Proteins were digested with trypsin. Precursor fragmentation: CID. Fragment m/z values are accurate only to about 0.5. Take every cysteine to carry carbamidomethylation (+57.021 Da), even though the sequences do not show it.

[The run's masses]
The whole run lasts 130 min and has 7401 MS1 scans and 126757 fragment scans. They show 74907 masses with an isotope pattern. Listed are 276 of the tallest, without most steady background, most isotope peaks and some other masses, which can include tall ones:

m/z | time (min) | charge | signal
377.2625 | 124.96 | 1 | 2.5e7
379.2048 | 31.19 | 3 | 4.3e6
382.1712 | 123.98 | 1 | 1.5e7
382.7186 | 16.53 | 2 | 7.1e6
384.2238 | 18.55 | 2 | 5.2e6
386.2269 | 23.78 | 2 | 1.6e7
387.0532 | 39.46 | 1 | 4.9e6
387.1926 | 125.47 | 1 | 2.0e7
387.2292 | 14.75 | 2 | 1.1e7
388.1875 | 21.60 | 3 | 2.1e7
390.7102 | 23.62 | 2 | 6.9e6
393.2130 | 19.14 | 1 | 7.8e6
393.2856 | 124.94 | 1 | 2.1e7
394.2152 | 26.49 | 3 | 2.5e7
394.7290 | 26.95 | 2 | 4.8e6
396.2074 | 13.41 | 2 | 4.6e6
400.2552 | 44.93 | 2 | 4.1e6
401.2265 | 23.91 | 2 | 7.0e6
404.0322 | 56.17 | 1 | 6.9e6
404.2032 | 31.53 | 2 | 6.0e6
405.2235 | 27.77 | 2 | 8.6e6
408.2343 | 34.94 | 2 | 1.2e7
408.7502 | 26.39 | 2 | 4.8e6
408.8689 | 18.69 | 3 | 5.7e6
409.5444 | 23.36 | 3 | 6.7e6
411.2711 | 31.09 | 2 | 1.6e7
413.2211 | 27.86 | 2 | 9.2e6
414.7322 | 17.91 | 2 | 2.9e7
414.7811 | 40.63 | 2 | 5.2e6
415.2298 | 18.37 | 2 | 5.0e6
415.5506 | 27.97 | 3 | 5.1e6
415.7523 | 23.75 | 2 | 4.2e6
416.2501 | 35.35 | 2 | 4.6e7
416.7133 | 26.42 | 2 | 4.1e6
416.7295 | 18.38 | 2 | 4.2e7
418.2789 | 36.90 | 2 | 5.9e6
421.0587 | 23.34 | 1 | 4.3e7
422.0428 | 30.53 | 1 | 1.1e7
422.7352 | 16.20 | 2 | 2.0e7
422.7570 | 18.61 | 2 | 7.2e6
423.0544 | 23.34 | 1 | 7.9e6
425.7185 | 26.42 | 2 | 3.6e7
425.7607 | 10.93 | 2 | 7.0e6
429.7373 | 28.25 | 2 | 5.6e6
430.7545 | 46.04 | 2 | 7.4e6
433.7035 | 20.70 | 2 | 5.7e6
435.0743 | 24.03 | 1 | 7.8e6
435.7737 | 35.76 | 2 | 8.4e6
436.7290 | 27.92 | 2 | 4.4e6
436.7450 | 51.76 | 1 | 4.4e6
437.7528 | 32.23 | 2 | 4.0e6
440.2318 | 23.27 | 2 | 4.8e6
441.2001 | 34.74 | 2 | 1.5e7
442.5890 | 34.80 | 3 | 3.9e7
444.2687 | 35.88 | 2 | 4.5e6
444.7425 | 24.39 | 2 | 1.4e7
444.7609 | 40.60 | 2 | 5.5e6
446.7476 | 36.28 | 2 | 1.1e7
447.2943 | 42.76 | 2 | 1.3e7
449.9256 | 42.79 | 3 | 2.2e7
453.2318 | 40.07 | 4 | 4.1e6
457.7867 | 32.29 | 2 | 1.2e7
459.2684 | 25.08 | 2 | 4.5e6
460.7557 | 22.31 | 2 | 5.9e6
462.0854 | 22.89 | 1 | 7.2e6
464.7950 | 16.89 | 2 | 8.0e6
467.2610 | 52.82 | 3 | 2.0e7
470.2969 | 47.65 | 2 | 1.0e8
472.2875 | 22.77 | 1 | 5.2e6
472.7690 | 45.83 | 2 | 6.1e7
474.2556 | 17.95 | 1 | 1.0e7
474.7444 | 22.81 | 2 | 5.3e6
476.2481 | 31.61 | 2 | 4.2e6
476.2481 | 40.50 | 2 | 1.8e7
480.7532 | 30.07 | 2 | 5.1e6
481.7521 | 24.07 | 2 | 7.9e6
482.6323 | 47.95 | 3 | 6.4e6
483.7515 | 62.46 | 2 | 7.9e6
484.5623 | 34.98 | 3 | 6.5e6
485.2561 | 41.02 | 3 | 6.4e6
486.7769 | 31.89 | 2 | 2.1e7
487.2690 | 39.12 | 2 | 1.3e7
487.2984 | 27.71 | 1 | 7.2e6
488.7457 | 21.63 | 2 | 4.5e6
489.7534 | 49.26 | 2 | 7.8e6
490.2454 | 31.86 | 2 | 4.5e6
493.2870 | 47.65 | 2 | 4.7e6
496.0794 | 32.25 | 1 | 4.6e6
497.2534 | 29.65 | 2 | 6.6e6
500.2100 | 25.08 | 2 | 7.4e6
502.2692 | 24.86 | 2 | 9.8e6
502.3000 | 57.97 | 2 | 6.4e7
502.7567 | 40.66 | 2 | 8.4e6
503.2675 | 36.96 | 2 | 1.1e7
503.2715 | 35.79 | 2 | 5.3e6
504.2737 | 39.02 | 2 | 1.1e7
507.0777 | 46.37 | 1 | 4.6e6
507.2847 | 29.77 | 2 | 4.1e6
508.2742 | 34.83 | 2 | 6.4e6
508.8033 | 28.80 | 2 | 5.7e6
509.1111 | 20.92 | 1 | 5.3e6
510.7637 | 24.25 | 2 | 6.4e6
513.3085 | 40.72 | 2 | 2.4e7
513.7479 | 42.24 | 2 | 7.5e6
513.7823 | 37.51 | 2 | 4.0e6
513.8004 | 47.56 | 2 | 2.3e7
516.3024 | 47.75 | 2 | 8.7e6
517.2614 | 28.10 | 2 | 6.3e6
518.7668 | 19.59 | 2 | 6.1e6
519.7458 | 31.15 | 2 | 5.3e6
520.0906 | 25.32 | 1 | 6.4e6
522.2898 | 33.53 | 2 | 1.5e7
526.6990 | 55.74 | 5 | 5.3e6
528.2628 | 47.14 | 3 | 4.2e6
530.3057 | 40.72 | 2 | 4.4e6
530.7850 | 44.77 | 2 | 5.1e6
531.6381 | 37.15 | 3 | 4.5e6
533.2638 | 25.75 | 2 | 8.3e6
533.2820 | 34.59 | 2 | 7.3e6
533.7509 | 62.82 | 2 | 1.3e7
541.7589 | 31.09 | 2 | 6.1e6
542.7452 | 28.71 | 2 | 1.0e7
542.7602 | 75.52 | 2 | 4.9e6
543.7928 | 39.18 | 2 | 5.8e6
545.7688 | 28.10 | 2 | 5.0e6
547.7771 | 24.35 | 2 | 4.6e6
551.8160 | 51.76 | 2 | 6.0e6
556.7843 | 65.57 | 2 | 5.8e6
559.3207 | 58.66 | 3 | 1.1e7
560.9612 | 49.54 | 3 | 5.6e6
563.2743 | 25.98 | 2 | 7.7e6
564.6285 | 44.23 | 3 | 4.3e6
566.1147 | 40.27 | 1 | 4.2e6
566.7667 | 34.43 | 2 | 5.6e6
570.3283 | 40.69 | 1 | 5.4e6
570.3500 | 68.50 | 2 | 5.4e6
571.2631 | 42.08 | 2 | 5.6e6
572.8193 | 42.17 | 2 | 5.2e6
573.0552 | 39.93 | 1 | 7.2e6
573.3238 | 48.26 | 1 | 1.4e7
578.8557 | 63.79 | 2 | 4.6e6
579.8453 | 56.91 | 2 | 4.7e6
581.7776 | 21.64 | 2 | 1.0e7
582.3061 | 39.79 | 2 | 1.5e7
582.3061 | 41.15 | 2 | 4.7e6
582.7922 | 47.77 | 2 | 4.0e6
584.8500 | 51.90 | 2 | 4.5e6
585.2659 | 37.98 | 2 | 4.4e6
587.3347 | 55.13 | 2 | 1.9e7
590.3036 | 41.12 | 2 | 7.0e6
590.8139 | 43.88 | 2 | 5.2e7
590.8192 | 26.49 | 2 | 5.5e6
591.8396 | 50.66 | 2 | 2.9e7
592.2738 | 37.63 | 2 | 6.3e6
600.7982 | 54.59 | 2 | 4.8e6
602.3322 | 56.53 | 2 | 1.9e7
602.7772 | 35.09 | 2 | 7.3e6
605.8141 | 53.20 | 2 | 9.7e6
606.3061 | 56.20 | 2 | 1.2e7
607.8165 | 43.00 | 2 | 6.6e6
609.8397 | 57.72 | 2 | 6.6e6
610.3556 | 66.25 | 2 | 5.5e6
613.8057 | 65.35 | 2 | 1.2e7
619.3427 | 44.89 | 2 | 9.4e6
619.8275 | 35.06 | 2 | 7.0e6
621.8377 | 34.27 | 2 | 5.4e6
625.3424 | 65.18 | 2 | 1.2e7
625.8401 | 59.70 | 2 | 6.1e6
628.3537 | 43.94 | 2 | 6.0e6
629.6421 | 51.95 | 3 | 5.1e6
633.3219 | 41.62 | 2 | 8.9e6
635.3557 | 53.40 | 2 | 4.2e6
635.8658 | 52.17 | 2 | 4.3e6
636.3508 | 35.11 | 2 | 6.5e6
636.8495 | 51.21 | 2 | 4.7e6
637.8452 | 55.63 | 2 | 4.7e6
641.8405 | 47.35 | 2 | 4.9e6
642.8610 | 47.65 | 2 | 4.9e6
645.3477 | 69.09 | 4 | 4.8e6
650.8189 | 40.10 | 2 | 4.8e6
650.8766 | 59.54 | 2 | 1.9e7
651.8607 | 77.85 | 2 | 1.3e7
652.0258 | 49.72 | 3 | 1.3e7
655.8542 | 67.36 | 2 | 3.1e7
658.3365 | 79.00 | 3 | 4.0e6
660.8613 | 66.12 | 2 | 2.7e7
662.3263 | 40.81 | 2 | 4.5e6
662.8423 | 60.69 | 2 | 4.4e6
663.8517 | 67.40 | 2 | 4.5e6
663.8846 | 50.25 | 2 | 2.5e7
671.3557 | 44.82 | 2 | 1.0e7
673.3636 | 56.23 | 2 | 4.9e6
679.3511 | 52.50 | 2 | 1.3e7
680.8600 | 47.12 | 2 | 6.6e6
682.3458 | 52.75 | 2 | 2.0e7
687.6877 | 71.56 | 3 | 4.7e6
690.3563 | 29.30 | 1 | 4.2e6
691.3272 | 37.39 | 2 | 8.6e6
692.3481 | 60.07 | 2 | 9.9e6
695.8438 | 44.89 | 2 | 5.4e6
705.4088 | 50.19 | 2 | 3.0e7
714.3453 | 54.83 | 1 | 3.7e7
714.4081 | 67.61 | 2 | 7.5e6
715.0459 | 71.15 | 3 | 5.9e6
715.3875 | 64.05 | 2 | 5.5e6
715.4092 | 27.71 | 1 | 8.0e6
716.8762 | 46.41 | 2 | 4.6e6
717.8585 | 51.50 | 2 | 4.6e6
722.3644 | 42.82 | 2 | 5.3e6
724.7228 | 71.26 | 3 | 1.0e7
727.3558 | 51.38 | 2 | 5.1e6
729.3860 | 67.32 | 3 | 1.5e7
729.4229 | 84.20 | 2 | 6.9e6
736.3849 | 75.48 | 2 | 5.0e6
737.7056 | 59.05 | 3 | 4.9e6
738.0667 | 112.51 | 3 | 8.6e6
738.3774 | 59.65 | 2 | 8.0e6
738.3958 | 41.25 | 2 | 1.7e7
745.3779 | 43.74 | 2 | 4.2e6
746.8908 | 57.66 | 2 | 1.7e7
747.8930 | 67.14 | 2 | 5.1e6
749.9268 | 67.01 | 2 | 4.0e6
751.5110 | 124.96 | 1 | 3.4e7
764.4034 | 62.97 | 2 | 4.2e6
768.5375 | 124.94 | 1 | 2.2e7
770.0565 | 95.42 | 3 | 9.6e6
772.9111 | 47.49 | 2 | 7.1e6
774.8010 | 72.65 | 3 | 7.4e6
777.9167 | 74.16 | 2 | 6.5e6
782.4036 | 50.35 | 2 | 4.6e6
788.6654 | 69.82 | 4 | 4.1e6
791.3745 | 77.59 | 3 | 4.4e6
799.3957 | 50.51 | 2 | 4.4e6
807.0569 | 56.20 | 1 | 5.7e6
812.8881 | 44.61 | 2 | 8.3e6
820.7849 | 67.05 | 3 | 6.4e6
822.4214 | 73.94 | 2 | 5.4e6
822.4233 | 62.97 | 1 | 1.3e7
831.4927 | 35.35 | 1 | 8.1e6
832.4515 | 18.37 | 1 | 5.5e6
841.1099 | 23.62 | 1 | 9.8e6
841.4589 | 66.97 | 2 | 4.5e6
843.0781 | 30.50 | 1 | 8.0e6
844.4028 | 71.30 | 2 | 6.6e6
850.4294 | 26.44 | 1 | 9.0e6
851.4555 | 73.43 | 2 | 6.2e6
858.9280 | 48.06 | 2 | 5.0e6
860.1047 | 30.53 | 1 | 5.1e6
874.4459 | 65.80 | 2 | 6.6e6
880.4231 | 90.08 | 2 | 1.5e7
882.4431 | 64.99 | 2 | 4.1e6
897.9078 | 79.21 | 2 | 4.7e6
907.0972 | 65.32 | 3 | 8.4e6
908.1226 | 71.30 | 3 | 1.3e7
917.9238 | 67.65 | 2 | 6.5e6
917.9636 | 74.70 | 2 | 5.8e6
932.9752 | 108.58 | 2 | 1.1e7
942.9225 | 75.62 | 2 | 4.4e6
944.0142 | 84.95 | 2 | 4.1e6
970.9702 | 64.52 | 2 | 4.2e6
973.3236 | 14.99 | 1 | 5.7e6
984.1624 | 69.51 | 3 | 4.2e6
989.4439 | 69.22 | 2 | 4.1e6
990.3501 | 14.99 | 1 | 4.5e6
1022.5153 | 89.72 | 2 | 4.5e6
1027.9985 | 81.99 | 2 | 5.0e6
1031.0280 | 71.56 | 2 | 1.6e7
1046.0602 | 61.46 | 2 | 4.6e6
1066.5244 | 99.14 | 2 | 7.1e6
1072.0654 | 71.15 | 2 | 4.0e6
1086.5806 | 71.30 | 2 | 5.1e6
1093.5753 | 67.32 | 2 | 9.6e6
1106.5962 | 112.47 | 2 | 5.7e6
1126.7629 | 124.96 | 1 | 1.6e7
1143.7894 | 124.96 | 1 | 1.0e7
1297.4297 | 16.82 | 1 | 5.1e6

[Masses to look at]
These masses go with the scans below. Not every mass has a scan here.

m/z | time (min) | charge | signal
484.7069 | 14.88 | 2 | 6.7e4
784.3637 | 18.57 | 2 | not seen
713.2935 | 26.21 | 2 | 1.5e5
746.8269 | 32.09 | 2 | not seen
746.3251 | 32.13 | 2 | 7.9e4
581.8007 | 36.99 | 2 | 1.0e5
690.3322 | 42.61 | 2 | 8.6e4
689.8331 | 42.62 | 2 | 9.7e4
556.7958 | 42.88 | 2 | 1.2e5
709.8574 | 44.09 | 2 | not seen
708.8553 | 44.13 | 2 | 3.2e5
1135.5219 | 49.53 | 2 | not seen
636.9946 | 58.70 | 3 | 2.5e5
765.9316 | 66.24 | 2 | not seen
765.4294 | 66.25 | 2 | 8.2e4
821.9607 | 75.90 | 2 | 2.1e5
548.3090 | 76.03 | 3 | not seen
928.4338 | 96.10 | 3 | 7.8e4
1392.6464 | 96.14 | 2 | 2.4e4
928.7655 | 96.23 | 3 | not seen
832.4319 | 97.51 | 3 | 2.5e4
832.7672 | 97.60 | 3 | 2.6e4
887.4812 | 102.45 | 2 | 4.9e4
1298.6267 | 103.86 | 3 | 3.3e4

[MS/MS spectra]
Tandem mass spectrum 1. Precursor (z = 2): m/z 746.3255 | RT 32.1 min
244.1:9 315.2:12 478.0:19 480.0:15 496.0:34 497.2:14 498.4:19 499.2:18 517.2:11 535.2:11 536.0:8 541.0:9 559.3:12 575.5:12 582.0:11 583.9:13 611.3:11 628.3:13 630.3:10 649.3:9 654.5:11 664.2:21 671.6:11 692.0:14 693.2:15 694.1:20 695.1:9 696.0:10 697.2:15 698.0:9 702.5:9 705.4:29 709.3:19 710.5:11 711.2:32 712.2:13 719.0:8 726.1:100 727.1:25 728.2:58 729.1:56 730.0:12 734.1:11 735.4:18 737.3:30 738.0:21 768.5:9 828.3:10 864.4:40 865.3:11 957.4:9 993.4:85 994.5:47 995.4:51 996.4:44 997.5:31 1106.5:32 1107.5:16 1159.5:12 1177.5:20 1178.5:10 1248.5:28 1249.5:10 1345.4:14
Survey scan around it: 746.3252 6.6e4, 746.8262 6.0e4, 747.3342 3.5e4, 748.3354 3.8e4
Peak annotations: y5+ 535.2, y6+ +E 664.2, y7+ +A 735.4, y8+ +E 864.4, y9+ +E 993.4, y10+ +L 1106.5, y11+ +A 1177.5, y12+ +A 1248.5, b2+ +NE 244.1, b3+ +A 315.2, b5+ +AL 499.2, b6+ +E 628.3, b8+ +EA 828.3, b9+ +E 957.4, b11+ +DS 1159.5, b13+ +GE 1345.4, y5-H2O+ 517.2, b6-NH3+ 611.3, precursor-H2O++ 737.3, y8+ isotope 865.3, y9+ isotope 994.5, y10+ isotope 1107.5, y11+ isotope 1178.5, y12+ isotope 1249.5
Leading candidate: NEAALEEAEDSGEK
Confidence in the match: secure
Lower-ranked matches: -

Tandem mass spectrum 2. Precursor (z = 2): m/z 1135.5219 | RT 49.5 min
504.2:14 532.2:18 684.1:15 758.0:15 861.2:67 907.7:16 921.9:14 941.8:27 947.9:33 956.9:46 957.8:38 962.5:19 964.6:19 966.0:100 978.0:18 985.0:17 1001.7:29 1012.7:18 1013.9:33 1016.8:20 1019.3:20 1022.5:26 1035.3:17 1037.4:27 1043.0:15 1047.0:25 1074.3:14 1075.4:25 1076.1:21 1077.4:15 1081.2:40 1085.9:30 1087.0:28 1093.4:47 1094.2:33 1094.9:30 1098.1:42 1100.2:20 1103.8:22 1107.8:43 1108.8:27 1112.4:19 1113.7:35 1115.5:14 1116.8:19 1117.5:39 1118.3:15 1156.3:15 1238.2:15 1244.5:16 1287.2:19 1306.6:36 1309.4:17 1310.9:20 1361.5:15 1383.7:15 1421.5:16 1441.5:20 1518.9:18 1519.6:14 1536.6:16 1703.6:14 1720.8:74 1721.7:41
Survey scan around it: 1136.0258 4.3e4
Peak annotations: y9+ 962.5, y10+ +D 1077.4, y13+ +GAT 1306.6, y14+ +D 1421.5, y15+ +D 1536.6, y17+ +PS 1720.8, y17++ 861.2, y19++ +PL 966.0, y20++ +L 1022.5, b9+ 964.6, y15-NH3+ 1519.6, y17-NH3+ 1703.6, b5-H2O+ 532.2, y17+ isotope 1721.7
Leading candidate: EPLPLPSDDGATDQEATSSSPR
Confidence in the match: probable
Lower-ranked matches: -

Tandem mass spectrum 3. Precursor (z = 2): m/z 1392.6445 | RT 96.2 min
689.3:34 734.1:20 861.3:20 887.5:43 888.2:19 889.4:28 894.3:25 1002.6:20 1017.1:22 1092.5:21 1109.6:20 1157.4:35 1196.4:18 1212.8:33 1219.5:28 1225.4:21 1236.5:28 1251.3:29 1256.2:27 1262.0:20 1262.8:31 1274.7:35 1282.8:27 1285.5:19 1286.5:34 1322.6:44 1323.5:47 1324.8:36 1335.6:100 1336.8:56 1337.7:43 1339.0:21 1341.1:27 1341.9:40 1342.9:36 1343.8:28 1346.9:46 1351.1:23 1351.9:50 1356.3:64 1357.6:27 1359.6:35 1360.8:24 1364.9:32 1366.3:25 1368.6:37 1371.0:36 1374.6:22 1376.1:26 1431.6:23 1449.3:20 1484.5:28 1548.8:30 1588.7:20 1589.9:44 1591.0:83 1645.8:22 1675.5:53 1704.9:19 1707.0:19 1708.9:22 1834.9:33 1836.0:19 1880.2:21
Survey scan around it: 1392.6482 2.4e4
Peak annotations: y6+ 689.3, y8+ +SL 889.4, y9+ +I 1002.6, y11+ +FI 1262.8, y14+ +PDD 1589.9, y15+ +D 1704.9, y12-NH3+ 1360.8, b7-H2O+ 861.3
Leading candidate: EYVEDQDAEDPDDFIISLTTQIAR selected as M+1
Confidence in the match: favoured
Lower-ranked matches: -

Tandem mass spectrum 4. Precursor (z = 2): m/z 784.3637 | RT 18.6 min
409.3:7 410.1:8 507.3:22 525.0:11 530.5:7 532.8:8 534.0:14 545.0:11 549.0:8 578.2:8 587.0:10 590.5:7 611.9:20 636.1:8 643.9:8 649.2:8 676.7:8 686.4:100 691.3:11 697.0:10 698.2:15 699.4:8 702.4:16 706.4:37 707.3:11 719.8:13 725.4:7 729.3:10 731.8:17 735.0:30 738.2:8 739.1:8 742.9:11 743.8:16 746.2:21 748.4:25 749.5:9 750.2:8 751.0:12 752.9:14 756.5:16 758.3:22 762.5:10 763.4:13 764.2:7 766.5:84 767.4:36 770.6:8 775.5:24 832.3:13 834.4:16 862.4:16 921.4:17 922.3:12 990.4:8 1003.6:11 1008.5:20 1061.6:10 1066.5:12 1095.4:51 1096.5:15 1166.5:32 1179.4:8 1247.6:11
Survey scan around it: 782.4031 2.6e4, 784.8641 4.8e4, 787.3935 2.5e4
Peak annotations: y5+ 507.3, y6+ +A 578.2, y8+ +GA 706.4, y9+ +Q 834.4, y10+ +S 921.4, y11+ +S 1008.5, y12+ +S 1095.4, y13+ +A 1166.5, b9+ 862.4, b12+ +GAA 1061.6, b14+ +GE 1247.6, precursor-H2O++ 775.5, y8+ isotope 707.3, y10+ isotope 922.3, y12+ isotope 1096.5
Leading candidate: SSNLASSSQGAAGESSK
Confidence in the match: secure
Lower-ranked matches: -

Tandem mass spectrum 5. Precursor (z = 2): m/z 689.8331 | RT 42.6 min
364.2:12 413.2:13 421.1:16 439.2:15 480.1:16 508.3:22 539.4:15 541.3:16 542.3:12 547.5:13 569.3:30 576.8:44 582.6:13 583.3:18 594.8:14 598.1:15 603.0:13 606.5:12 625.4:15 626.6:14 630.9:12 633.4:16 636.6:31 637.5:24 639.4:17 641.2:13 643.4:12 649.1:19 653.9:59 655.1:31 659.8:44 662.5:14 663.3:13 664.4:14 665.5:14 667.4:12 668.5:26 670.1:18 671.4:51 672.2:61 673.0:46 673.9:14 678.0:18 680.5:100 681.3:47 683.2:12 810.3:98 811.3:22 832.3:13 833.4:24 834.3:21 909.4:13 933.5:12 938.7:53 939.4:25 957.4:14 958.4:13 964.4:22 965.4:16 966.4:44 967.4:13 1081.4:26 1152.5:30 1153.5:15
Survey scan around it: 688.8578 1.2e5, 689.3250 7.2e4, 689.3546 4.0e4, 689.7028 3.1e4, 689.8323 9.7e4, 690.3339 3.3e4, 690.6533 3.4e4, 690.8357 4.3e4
Peak annotations: y5+ 639.4, y7+ +GN 810.3, y8+ +V 909.4, y9+ +G 966.4, y10+ +D 1081.4, y11+ +A 1152.5, y11++ 576.8, y12++ +L 633.4, b4+ 413.2, b6+ +GV 569.3, y10++ or a6+ 541.3, precursor-H2O++ 680.5, y7+ isotope 811.3, y9+ isotope 967.4, y11+ isotope 1153.5
Leading candidate: LLADGVGNYEGDR
Confidence in the match: secure
Lower-ranked matches: -

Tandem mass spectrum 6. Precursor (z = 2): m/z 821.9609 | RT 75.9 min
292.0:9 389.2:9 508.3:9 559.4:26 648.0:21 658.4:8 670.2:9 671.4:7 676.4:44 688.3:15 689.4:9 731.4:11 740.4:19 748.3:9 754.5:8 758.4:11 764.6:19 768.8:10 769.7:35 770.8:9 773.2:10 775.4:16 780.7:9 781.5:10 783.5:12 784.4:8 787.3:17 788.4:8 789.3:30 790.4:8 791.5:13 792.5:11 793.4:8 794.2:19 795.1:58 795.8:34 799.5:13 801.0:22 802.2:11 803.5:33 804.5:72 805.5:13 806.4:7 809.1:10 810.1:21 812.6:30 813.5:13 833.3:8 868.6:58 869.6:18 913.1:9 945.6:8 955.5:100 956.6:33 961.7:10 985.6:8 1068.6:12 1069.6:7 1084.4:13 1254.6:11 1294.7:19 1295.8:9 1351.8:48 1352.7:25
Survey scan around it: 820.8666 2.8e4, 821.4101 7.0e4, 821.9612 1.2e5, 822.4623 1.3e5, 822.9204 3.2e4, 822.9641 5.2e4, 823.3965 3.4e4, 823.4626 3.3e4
Peak annotations: y3+ +LTR 389.2, y5+ +GI 559.4, y6+ +V 658.4, y8+ +PL 868.6, y9+ +S 955.5, y10+ +I 1068.6, y12+ +PE 1294.7, y12++ 648.0, y13+ +G 1351.8, y13++ 676.4, y14++ +Q 740.4, b2+ +YQ 292.0, b6+ 688.3, b7+ +S 775.4, b9+ +PL 985.6, b10+ +V 1084.4, b12+ +GI 1254.6, y7-NH3+ 754.5, b6-H2O+ 670.2, b7-NH3+ 758.4, b6+ isotope 689.4, y8+ isotope 869.6, y9+ isotope 956.6, y10+ isotope 1069.6, y12+ isotope 1295.8, y13+ isotope 1352.7
Leading candidate: YQGPEISPLVGILTR
Confidence in the match: probable
Lower-ranked matches: -

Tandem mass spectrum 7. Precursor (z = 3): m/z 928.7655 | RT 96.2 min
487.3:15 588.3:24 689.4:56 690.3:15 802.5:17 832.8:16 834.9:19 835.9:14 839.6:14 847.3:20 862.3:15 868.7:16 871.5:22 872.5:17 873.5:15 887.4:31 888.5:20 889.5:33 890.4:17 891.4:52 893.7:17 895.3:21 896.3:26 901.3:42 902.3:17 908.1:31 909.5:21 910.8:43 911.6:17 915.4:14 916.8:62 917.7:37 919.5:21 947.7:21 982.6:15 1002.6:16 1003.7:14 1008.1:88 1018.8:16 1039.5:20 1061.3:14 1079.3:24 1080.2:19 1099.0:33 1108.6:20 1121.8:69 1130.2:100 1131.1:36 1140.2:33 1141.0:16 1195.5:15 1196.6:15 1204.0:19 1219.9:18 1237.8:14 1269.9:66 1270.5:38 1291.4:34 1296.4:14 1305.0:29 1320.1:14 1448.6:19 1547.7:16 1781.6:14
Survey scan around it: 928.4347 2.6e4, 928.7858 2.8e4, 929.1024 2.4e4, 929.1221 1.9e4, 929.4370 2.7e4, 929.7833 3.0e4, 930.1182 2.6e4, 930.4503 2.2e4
Peak annotations: y4+ 487.3, y5+ +T 588.3, y6+ +T 689.4, y7+ +L 802.5, y8+ +S 889.5, y9+ +I 1002.6, b9+ 1079.3, b11+ +DP 1291.4, b14++ +DDF 834.9, b15+ +I 1781.6, b15++ 891.4, b16++ +I 947.7, b22++ 1269.9, b23++ +A 1305.0, y8-H2O+ 871.5, b7-NH3+ 862.3, b9-H2O+ 1061.3, b17-H2O++ 982.6, b20-H2O++ 1140.2, b21-H2O++ 1204.0, y6+ isotope 690.3, y8+ isotope 890.4, b9+ isotope 1080.2
Leading candidate: EYVEDQDAEDPDDFIISLTTQIAR selected as M+1
Confidence in the match: probable
Lower-ranked matches: -

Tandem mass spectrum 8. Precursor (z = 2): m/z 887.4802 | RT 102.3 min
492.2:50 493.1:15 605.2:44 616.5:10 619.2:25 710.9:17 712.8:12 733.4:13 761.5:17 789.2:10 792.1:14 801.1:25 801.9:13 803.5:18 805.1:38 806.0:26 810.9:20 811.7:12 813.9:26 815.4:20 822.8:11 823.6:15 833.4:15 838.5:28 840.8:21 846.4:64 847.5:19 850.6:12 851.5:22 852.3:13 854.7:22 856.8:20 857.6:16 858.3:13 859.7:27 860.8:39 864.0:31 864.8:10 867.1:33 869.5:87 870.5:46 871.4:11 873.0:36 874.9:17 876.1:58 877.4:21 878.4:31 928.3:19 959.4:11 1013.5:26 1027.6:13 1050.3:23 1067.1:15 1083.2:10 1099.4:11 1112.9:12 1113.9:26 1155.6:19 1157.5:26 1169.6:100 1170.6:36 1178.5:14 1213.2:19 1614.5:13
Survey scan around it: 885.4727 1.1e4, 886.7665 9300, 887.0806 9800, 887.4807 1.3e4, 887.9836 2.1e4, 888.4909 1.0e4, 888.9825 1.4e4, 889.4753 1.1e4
Peak annotations: y7+ 619.2, y9+ +GI 789.2, y10+ +G 846.4, y11+ +I 959.4, y13+ +PI 1169.6, y18++ 801.1, b5+ 492.2, b6+ +L 605.2, b8+ +PI 815.4, b12+ 1155.6, precursor-H2O++ 878.4, b5+ isotope 493.1, y10+ isotope 847.5, y13+ isotope 1170.6
Leading candidate: (+42.01)-MFGGGLPIIGGIGGLTGSK
Confidence in the match: probable
Lower-ranked matches: -

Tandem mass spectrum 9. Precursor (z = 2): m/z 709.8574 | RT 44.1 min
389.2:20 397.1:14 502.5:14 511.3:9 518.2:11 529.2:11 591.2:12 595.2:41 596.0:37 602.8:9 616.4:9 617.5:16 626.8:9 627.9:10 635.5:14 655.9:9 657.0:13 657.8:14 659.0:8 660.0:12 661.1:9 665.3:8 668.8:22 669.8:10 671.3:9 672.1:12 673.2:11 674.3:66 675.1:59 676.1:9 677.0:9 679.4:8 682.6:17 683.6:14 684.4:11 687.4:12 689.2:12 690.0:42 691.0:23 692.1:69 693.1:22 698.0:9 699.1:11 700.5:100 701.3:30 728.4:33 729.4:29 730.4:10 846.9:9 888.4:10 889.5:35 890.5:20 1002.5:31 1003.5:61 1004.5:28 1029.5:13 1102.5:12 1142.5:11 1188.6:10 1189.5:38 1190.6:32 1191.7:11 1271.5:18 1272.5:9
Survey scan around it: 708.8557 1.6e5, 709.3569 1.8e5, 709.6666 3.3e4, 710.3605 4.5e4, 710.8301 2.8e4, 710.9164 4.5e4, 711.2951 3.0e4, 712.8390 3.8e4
Peak annotations: y3+ +LEK 389.2, y4+ +E 518.2, y6+ +PL 728.4, y7+ +C 888.4, y8+ +N(+0.98) 1003.5, y9+ +V 1102.5, y10+ +S 1189.5, y10++ 595.2, y11++ +E 660.0, b9+ 1029.5, b10+ +L 1142.5, b11+ +E 1271.5, b4-H2O+ 397.1, precursor-H2O++ 700.5, y8+ isotope 1004.5, y10+ isotope 1190.6, b11+ isotope 1272.5
Leading candidate: VESVN(+0.98)CPLELEK selected as M+1
Confidence in the match: favoured
Lower-ranked matches: VESVNCPLELEK selected as M+2 (outside chance)
Deamidation and a 13C precursor both add about 1 Da.

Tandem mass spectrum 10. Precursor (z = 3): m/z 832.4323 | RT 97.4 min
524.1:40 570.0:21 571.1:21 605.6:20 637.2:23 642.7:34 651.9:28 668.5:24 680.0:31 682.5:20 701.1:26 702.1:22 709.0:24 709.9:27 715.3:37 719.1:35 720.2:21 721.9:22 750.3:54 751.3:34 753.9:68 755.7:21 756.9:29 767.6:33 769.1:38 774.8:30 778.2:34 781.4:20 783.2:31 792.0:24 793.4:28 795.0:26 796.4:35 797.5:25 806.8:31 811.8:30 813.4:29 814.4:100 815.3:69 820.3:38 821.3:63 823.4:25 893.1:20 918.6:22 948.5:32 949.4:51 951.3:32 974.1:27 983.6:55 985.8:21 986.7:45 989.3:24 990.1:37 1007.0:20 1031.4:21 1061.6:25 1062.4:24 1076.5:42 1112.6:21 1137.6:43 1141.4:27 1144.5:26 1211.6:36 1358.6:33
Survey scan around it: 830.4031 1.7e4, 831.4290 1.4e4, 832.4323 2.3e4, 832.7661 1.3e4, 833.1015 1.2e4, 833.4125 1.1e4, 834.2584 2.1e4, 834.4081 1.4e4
Peak annotations: y4+ 524.1, y5+ +L 637.2, y6+ +L 750.3, y7+ +A 821.3, y9+ +PA 989.3, y10+ +S 1076.5, b10+ 1031.4, b11+ +I 1144.5, b15++ 753.9, b20++ 986.7, b16-H2O++ 793.4, y6+ isotope 751.3
Leading candidate: VPDSTTLIFGIGSMSPAALLYDAR
Confidence in the match: probable
Lower-ranked matches: -

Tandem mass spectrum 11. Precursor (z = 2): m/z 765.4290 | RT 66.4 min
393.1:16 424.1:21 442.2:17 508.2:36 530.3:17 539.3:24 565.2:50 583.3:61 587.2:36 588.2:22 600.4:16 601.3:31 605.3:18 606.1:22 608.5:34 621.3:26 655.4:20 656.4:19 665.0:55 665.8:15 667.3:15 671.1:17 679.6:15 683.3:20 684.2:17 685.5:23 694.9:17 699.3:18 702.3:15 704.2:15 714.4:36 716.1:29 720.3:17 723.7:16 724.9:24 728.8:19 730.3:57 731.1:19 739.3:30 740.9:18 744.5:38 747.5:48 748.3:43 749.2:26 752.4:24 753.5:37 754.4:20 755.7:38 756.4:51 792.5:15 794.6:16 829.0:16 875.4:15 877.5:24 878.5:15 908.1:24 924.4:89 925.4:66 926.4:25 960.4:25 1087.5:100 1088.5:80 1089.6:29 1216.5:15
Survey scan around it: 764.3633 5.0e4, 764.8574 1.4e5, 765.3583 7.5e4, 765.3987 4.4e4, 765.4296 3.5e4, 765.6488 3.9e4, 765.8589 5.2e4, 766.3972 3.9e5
Peak annotations: y4+ 530.3, y6+ +LT 744.5, y8+ +SE 960.4, y10++ +LQ 601.3, y12++ +TQ 716.1, b4+ 442.2, precursor-H2O++ 756.4
Leading candidate: VTQLQSELTLLER
Confidence in the match: uncertain
Lower-ranked matches: -

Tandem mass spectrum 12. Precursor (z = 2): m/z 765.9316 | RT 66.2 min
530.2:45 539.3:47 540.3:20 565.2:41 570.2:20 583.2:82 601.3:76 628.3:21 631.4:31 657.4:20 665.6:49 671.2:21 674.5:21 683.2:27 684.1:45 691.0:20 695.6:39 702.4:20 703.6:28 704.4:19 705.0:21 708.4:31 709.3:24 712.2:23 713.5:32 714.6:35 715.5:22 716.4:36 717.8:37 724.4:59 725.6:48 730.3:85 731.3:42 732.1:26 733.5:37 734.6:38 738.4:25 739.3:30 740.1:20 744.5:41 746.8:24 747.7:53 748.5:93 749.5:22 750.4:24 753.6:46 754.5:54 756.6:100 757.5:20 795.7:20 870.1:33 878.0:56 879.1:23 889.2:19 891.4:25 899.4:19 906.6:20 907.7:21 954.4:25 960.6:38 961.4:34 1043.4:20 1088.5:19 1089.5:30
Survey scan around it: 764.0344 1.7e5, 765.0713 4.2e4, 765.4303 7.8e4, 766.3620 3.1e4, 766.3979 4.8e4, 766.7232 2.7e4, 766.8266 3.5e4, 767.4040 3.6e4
Peak annotations: y4+ 530.2, y5+ +T 631.4, y6+ +L 744.5, y8+ +SE 960.6, y9+ +Q 1088.5, y11++ +QL 665.6, b5+ 570.2, b6+ +S 657.4, b8+ +EL 899.4, precursor-H2O++ 756.6
Leading candidate: VTQLQSELTLLER selected as M+1
Confidence in the match: secure
Lower-ranked matches: -

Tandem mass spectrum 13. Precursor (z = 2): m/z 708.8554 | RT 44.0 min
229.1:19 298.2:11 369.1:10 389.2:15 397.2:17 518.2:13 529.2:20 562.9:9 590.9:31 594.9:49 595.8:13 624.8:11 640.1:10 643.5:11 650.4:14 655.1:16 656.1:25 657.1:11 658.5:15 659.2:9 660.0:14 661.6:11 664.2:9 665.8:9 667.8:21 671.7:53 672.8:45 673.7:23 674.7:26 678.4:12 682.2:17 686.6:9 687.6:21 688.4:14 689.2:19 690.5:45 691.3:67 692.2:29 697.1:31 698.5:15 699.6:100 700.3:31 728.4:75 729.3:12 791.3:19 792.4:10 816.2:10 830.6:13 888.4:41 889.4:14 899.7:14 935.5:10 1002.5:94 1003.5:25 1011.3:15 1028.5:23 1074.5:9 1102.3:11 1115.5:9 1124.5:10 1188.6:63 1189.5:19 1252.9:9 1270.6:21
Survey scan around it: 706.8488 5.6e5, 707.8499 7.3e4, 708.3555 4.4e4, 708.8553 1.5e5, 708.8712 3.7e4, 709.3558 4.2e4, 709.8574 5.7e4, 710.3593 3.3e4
Peak annotations: y3+ +LEK 389.2, y4+ +E 518.2, y6+ +PL 728.4, y7+ +C 888.4, y8+ +N 1002.5, y10+ +SV 1188.6, y10++ 594.9, b2+ +VE 229.1, b5+ +SVN 529.2, b6+ +C 689.2, b9+ +PLE 1028.5, b11+ +LE 1270.6, b3-H2O+ 298.2, b4-H2O+ 397.2, b10-NH3+ 1124.5, precursor-H2O++ 699.6, y6+ isotope 729.3, y7+ isotope 889.4, y8+ isotope 1003.5, y10+ isotope 1189.5
Leading candidate: VESVNCPLELEK
Confidence in the match: secure
Lower-ranked matches: -

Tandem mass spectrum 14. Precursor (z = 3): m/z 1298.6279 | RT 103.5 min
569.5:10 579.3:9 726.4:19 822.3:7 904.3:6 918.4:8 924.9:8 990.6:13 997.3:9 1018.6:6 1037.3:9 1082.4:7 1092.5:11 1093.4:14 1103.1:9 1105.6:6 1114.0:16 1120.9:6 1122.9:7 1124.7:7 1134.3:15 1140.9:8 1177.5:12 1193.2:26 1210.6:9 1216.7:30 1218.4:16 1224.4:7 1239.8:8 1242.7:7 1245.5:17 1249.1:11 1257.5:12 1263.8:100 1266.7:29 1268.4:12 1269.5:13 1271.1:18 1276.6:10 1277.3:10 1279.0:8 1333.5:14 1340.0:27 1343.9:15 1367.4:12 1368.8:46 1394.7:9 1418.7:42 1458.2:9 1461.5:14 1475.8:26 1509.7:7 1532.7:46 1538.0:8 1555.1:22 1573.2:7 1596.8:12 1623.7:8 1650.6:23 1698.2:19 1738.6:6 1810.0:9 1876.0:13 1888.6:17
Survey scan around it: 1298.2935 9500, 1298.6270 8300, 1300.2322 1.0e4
Peak annotations: -
Leading candidate: unknown

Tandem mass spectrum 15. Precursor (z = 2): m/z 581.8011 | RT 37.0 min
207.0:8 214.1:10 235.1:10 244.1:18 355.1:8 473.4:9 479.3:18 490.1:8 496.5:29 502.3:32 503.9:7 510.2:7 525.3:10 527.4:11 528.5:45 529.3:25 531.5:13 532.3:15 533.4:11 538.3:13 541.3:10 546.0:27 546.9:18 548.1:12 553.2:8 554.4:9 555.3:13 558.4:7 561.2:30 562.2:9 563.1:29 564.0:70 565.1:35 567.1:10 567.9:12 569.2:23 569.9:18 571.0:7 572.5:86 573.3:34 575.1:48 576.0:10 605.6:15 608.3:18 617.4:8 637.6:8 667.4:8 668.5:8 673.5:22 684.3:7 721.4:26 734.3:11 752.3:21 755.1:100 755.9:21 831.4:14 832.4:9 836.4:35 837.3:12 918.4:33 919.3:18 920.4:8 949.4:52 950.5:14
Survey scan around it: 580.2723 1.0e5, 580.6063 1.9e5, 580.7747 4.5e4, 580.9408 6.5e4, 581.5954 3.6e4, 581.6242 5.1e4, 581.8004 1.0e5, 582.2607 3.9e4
Peak annotations: y5+ 479.3, y6+ +E 608.3, y7+ +L 721.4, y8+ +D 836.4, y9+ +L 949.4, y10++ +N 532.3, b2+ +VN 214.1, b5+ +LDL 555.3, b6+ +E 684.3, b5-NH3+ 538.3, b6-NH3+ 667.4, precursor-H2O++ 572.5, y8+ isotope 837.3, y9+ isotope 950.5
Leading candidate: VNLDLESSASK
Confidence in the match: secure
Lower-ranked matches: -

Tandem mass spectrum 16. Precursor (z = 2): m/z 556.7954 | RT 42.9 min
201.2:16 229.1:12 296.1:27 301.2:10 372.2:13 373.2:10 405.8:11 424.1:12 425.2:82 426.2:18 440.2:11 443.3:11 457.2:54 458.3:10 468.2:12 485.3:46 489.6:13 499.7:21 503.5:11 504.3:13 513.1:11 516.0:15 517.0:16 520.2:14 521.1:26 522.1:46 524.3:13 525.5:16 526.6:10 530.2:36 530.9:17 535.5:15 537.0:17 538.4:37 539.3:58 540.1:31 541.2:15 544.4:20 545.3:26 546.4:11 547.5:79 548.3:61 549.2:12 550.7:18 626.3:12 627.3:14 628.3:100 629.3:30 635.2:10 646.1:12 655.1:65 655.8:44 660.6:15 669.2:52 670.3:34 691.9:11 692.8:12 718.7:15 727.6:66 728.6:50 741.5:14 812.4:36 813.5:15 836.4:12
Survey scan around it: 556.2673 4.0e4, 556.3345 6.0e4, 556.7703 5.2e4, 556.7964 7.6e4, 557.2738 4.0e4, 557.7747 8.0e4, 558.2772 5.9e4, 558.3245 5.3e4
Peak annotations: y5+ 628.3, y6+ +L 741.5, y7+ +A 812.4, b2+ +WN 301.2, b3+ +A 372.2, b4+ +L 485.3, b4-NH3+ 468.2, precursor-H2O++ 547.5, y5+ isotope 629.3, y7+ isotope 813.5
Leading candidate: WNALPVEQR
Confidence in the match: uncertain
Lower-ranked matches: -

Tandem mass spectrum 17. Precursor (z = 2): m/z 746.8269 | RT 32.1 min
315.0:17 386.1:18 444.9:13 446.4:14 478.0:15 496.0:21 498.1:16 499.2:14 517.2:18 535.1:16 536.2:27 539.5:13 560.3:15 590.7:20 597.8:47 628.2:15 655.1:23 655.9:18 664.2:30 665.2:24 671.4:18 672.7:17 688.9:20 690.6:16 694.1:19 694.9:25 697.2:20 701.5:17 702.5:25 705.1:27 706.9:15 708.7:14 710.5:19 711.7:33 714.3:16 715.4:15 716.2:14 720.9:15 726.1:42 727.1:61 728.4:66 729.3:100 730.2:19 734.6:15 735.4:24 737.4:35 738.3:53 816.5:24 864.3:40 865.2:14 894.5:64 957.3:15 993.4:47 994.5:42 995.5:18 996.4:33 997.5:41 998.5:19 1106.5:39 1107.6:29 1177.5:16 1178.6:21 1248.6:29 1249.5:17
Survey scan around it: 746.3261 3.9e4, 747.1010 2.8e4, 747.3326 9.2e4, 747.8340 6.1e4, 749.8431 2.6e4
Peak annotations: y5+ 535.1, y6+ +E 664.2, y7+ +A 735.4, y8+ +E 864.3, y9+ +E 993.4, y10+ +L 1106.5, y11+ +A 1177.5, y12+ +A 1248.6, b3+ +NEA 315.0, b4+ +A 386.1, b5+ +L 499.2, b6+ +E 628.2, b9+ +EAE 957.3, y5-H2O+ 517.2, precursor-H2O++ 737.4, y8+ isotope 865.2, y10+ isotope 1107.6, y12+ isotope 1249.5
Leading candidate: NEAALEEAEDSGEK selected as M+1
Confidence in the match: secure
Lower-ranked matches: -

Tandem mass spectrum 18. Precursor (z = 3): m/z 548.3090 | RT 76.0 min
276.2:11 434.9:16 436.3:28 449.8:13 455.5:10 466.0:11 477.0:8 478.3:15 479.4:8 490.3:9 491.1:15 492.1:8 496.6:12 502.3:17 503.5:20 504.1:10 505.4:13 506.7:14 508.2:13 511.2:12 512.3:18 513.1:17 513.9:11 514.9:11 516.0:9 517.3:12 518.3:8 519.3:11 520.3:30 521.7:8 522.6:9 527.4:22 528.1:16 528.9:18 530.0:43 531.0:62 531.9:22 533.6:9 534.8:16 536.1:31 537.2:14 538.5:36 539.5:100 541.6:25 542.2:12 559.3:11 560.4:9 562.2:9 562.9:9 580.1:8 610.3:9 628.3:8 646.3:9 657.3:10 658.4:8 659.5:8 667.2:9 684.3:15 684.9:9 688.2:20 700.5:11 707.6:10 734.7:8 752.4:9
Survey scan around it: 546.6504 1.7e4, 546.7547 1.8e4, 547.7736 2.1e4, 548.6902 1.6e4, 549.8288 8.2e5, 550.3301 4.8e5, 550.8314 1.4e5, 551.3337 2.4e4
Peak annotations: y2+ +TR 276.2, y4+ +IL 502.3, y5+ +G 559.3, y8++ +PLV 434.9, y9++ +S 478.3, b6+ 688.2
Leading candidate: YQGPEISPLVGILTR
Confidence in the match: probable
Lower-ranked matches: -

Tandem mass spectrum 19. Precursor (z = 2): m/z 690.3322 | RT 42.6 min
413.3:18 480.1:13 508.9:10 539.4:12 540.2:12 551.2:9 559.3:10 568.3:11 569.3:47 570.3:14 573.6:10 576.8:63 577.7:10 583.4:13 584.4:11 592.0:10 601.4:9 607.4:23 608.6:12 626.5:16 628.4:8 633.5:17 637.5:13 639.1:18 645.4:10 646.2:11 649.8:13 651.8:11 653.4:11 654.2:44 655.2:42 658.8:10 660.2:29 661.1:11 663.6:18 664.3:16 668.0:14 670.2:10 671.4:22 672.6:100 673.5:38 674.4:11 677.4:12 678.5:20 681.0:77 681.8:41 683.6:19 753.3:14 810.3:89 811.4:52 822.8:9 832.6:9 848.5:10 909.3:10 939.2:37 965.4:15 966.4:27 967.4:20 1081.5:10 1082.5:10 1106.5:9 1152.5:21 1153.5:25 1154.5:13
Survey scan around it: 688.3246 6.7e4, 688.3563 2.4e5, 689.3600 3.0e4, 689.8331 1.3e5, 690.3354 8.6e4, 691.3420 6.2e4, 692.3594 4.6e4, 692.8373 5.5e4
Peak annotations: y5+ 639.1, y6+ +N 753.3, y7+ +G 810.3, y8+ +V 909.3, y9+ +G 966.4, y10+ +D 1081.5, y11+ +A 1152.5, y11++ 576.8, y12++ +L 633.5, b4+ 413.3, b6+ +GV 569.3, b6-H2O+ 551.2, precursor-H2O++ 681.0, b6+ isotope 570.3, y7+ isotope 811.4, y9+ isotope 967.4
Leading candidate: LLADGVGNYEGDR selected as M+1
Confidence in the match: secure
Lower-ranked matches: -

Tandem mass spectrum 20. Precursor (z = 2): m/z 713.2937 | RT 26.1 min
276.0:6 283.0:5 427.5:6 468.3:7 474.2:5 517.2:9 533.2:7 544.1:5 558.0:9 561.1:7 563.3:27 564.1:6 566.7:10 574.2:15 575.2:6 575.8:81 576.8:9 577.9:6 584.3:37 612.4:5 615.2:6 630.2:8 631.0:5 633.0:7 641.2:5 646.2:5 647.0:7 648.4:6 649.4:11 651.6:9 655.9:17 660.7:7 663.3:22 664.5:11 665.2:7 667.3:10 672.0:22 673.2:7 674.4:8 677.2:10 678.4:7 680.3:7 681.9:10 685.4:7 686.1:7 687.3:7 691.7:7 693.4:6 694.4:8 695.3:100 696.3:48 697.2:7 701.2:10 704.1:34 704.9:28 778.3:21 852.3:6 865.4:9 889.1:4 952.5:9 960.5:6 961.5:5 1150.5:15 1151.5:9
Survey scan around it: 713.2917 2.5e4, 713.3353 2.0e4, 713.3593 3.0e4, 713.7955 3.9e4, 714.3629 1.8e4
Peak annotations: y7+ 517.2, y8+ +G 574.2, y10+ +GF 778.3, y11+ +S 865.4, y12+ +S 952.5, y14+ +PT 1150.5, y14++ 575.8, y15++ +C 655.9, b2+ +DC 276.0, b4+ +PT 474.2, b5+ +S 561.1, b8+ +SGF 852.3, y14-H2O++ 566.7, b5-NH3+ 544.1, b6-H2O+ 630.2, a5+ 533.2, a7+ 677.2, precursor-H2O++ 704.1, y8+ isotope 575.2, y14+ isotope 1151.5
Leading candidate: DCPTSSGFGGGGGGGR
Confidence in the match: secure
Lower-ranked matches: -

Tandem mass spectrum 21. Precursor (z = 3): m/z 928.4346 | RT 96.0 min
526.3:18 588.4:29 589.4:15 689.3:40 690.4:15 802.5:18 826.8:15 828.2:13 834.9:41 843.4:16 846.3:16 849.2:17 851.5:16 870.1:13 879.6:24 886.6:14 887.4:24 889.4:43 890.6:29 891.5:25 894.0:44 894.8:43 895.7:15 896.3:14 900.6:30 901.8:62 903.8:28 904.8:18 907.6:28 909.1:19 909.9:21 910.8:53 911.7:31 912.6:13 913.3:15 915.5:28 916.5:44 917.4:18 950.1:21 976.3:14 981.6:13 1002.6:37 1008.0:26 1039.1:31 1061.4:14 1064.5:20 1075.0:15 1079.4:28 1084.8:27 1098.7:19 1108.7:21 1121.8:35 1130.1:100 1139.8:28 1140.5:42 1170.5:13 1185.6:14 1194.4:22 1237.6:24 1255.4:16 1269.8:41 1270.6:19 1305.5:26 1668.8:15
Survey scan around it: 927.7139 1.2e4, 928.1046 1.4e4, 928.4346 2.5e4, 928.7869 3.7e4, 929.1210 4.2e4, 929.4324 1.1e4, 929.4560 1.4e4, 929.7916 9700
Peak annotations: y5+ 588.4, y7+ +LT 802.5, y8+ +S 889.4, y9+ +I 1002.6, y19++ 1075.0, b9+ 1079.4, b10+ +D 1194.4, b14++ 834.9, b22++ 1269.8, b9-H2O+ 1061.4, b18-H2O++ 1039.1, y6+ or y12++ 689.3, b19++ or y10-NH3+ 1098.7, y5+ isotope 589.4, y8+ isotope 890.6
Leading candidate: EYVEDQDAEDPDDFIISLTTQIAR
Confidence in the match: probable
Lower-ranked matches: -

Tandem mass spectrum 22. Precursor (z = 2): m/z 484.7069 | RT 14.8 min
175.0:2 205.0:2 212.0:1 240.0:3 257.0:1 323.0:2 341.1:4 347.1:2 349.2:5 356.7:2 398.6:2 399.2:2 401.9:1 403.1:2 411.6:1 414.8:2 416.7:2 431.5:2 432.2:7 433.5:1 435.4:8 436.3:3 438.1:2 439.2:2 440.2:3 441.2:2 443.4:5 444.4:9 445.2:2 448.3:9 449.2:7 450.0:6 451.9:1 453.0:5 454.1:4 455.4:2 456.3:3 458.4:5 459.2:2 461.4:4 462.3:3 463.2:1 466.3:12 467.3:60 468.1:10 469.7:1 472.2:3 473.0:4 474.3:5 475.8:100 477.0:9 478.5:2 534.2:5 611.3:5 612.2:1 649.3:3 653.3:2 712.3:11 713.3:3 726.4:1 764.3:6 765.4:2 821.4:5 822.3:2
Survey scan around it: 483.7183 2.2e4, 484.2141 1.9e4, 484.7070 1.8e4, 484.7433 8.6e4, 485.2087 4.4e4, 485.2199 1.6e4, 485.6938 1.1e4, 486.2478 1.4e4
Peak annotations: y3+ +SSR 349.2, y5+ +GQ 534.2, y6+ +D 649.3, y7+ +D 764.3, y8+ +G 821.4, precursor-H2O++ 475.8, y7+ isotope 765.4, y8+ isotope 822.3
Leading candidate: FGDDGQSSR
Confidence in the match: probable
Lower-ranked matches: -

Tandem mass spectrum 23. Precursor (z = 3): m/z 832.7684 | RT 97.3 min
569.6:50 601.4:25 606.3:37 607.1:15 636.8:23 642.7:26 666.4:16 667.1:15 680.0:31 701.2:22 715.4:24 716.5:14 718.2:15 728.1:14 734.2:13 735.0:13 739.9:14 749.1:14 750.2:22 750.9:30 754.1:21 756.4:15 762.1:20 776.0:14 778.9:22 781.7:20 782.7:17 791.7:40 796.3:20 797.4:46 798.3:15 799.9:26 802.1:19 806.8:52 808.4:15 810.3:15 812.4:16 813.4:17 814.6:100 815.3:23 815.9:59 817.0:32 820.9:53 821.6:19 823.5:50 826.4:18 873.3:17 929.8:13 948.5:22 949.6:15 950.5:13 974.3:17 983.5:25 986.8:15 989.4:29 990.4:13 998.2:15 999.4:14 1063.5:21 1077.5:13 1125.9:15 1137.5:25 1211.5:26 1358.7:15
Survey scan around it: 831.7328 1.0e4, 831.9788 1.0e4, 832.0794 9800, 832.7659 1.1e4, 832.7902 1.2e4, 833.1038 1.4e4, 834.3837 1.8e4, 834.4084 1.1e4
Peak annotations: y6+ 750.2, y9+ +PAA 989.4, b9+ 974.3, b18++ 873.3, b19++ +L 929.8, b12++ or b6+ 601.4, y9+ isotope 990.4
Leading candidate: VPDSTTLIFGIGSMSPAALLYDAR selected as M+1
Confidence in the match: uncertain
Lower-ranked matches: -

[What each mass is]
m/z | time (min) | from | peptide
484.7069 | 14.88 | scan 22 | FGDDGQSSR
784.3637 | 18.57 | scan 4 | SSNLASSSQGAAGESSK
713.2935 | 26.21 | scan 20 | DCPTSSGFGGGGGGGR
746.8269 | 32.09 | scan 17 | NEAALEEAEDSGEK selected as M+1
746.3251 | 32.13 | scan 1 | NEAALEEAEDSGEK
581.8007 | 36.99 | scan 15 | VNLDLESSASK
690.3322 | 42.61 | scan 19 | LLADGVGNYEGDR selected as M+1
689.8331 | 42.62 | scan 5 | LLADGVGNYEGDR
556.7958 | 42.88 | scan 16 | WNALPVEQR (uncertain)
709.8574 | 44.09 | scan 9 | VESVN(+0.98)CPLELEK selected as M+1 (uncertain)
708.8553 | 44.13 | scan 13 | VESVNCPLELEK
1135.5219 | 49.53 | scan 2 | EPLPLPSDDGATDQEATSSSPR
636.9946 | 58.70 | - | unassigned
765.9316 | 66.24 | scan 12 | VTQLQSELTLLER selected as M+1
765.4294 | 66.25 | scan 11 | VTQLQSELTLLER (uncertain)
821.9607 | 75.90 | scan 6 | YQGPEISPLVGILTR
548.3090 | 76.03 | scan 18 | YQGPEISPLVGILTR
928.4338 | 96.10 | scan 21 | EYVEDQDAEDPDDFIISLTTQIAR
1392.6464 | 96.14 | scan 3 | EYVEDQDAEDPDDFIISLTTQIAR selected as M+1 (uncertain)
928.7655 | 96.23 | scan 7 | EYVEDQDAEDPDDFIISLTTQIAR selected as M+1
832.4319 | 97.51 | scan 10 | VPDSTTLIFGIGSMSPAALLYDAR
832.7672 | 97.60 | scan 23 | VPDSTTLIFGIGSMSPAALLYDAR selected as M+1 (only a guess)
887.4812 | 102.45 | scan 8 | (+42.01)-MFGGGLPIIGGIGGLTGSK
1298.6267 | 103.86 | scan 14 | unassigned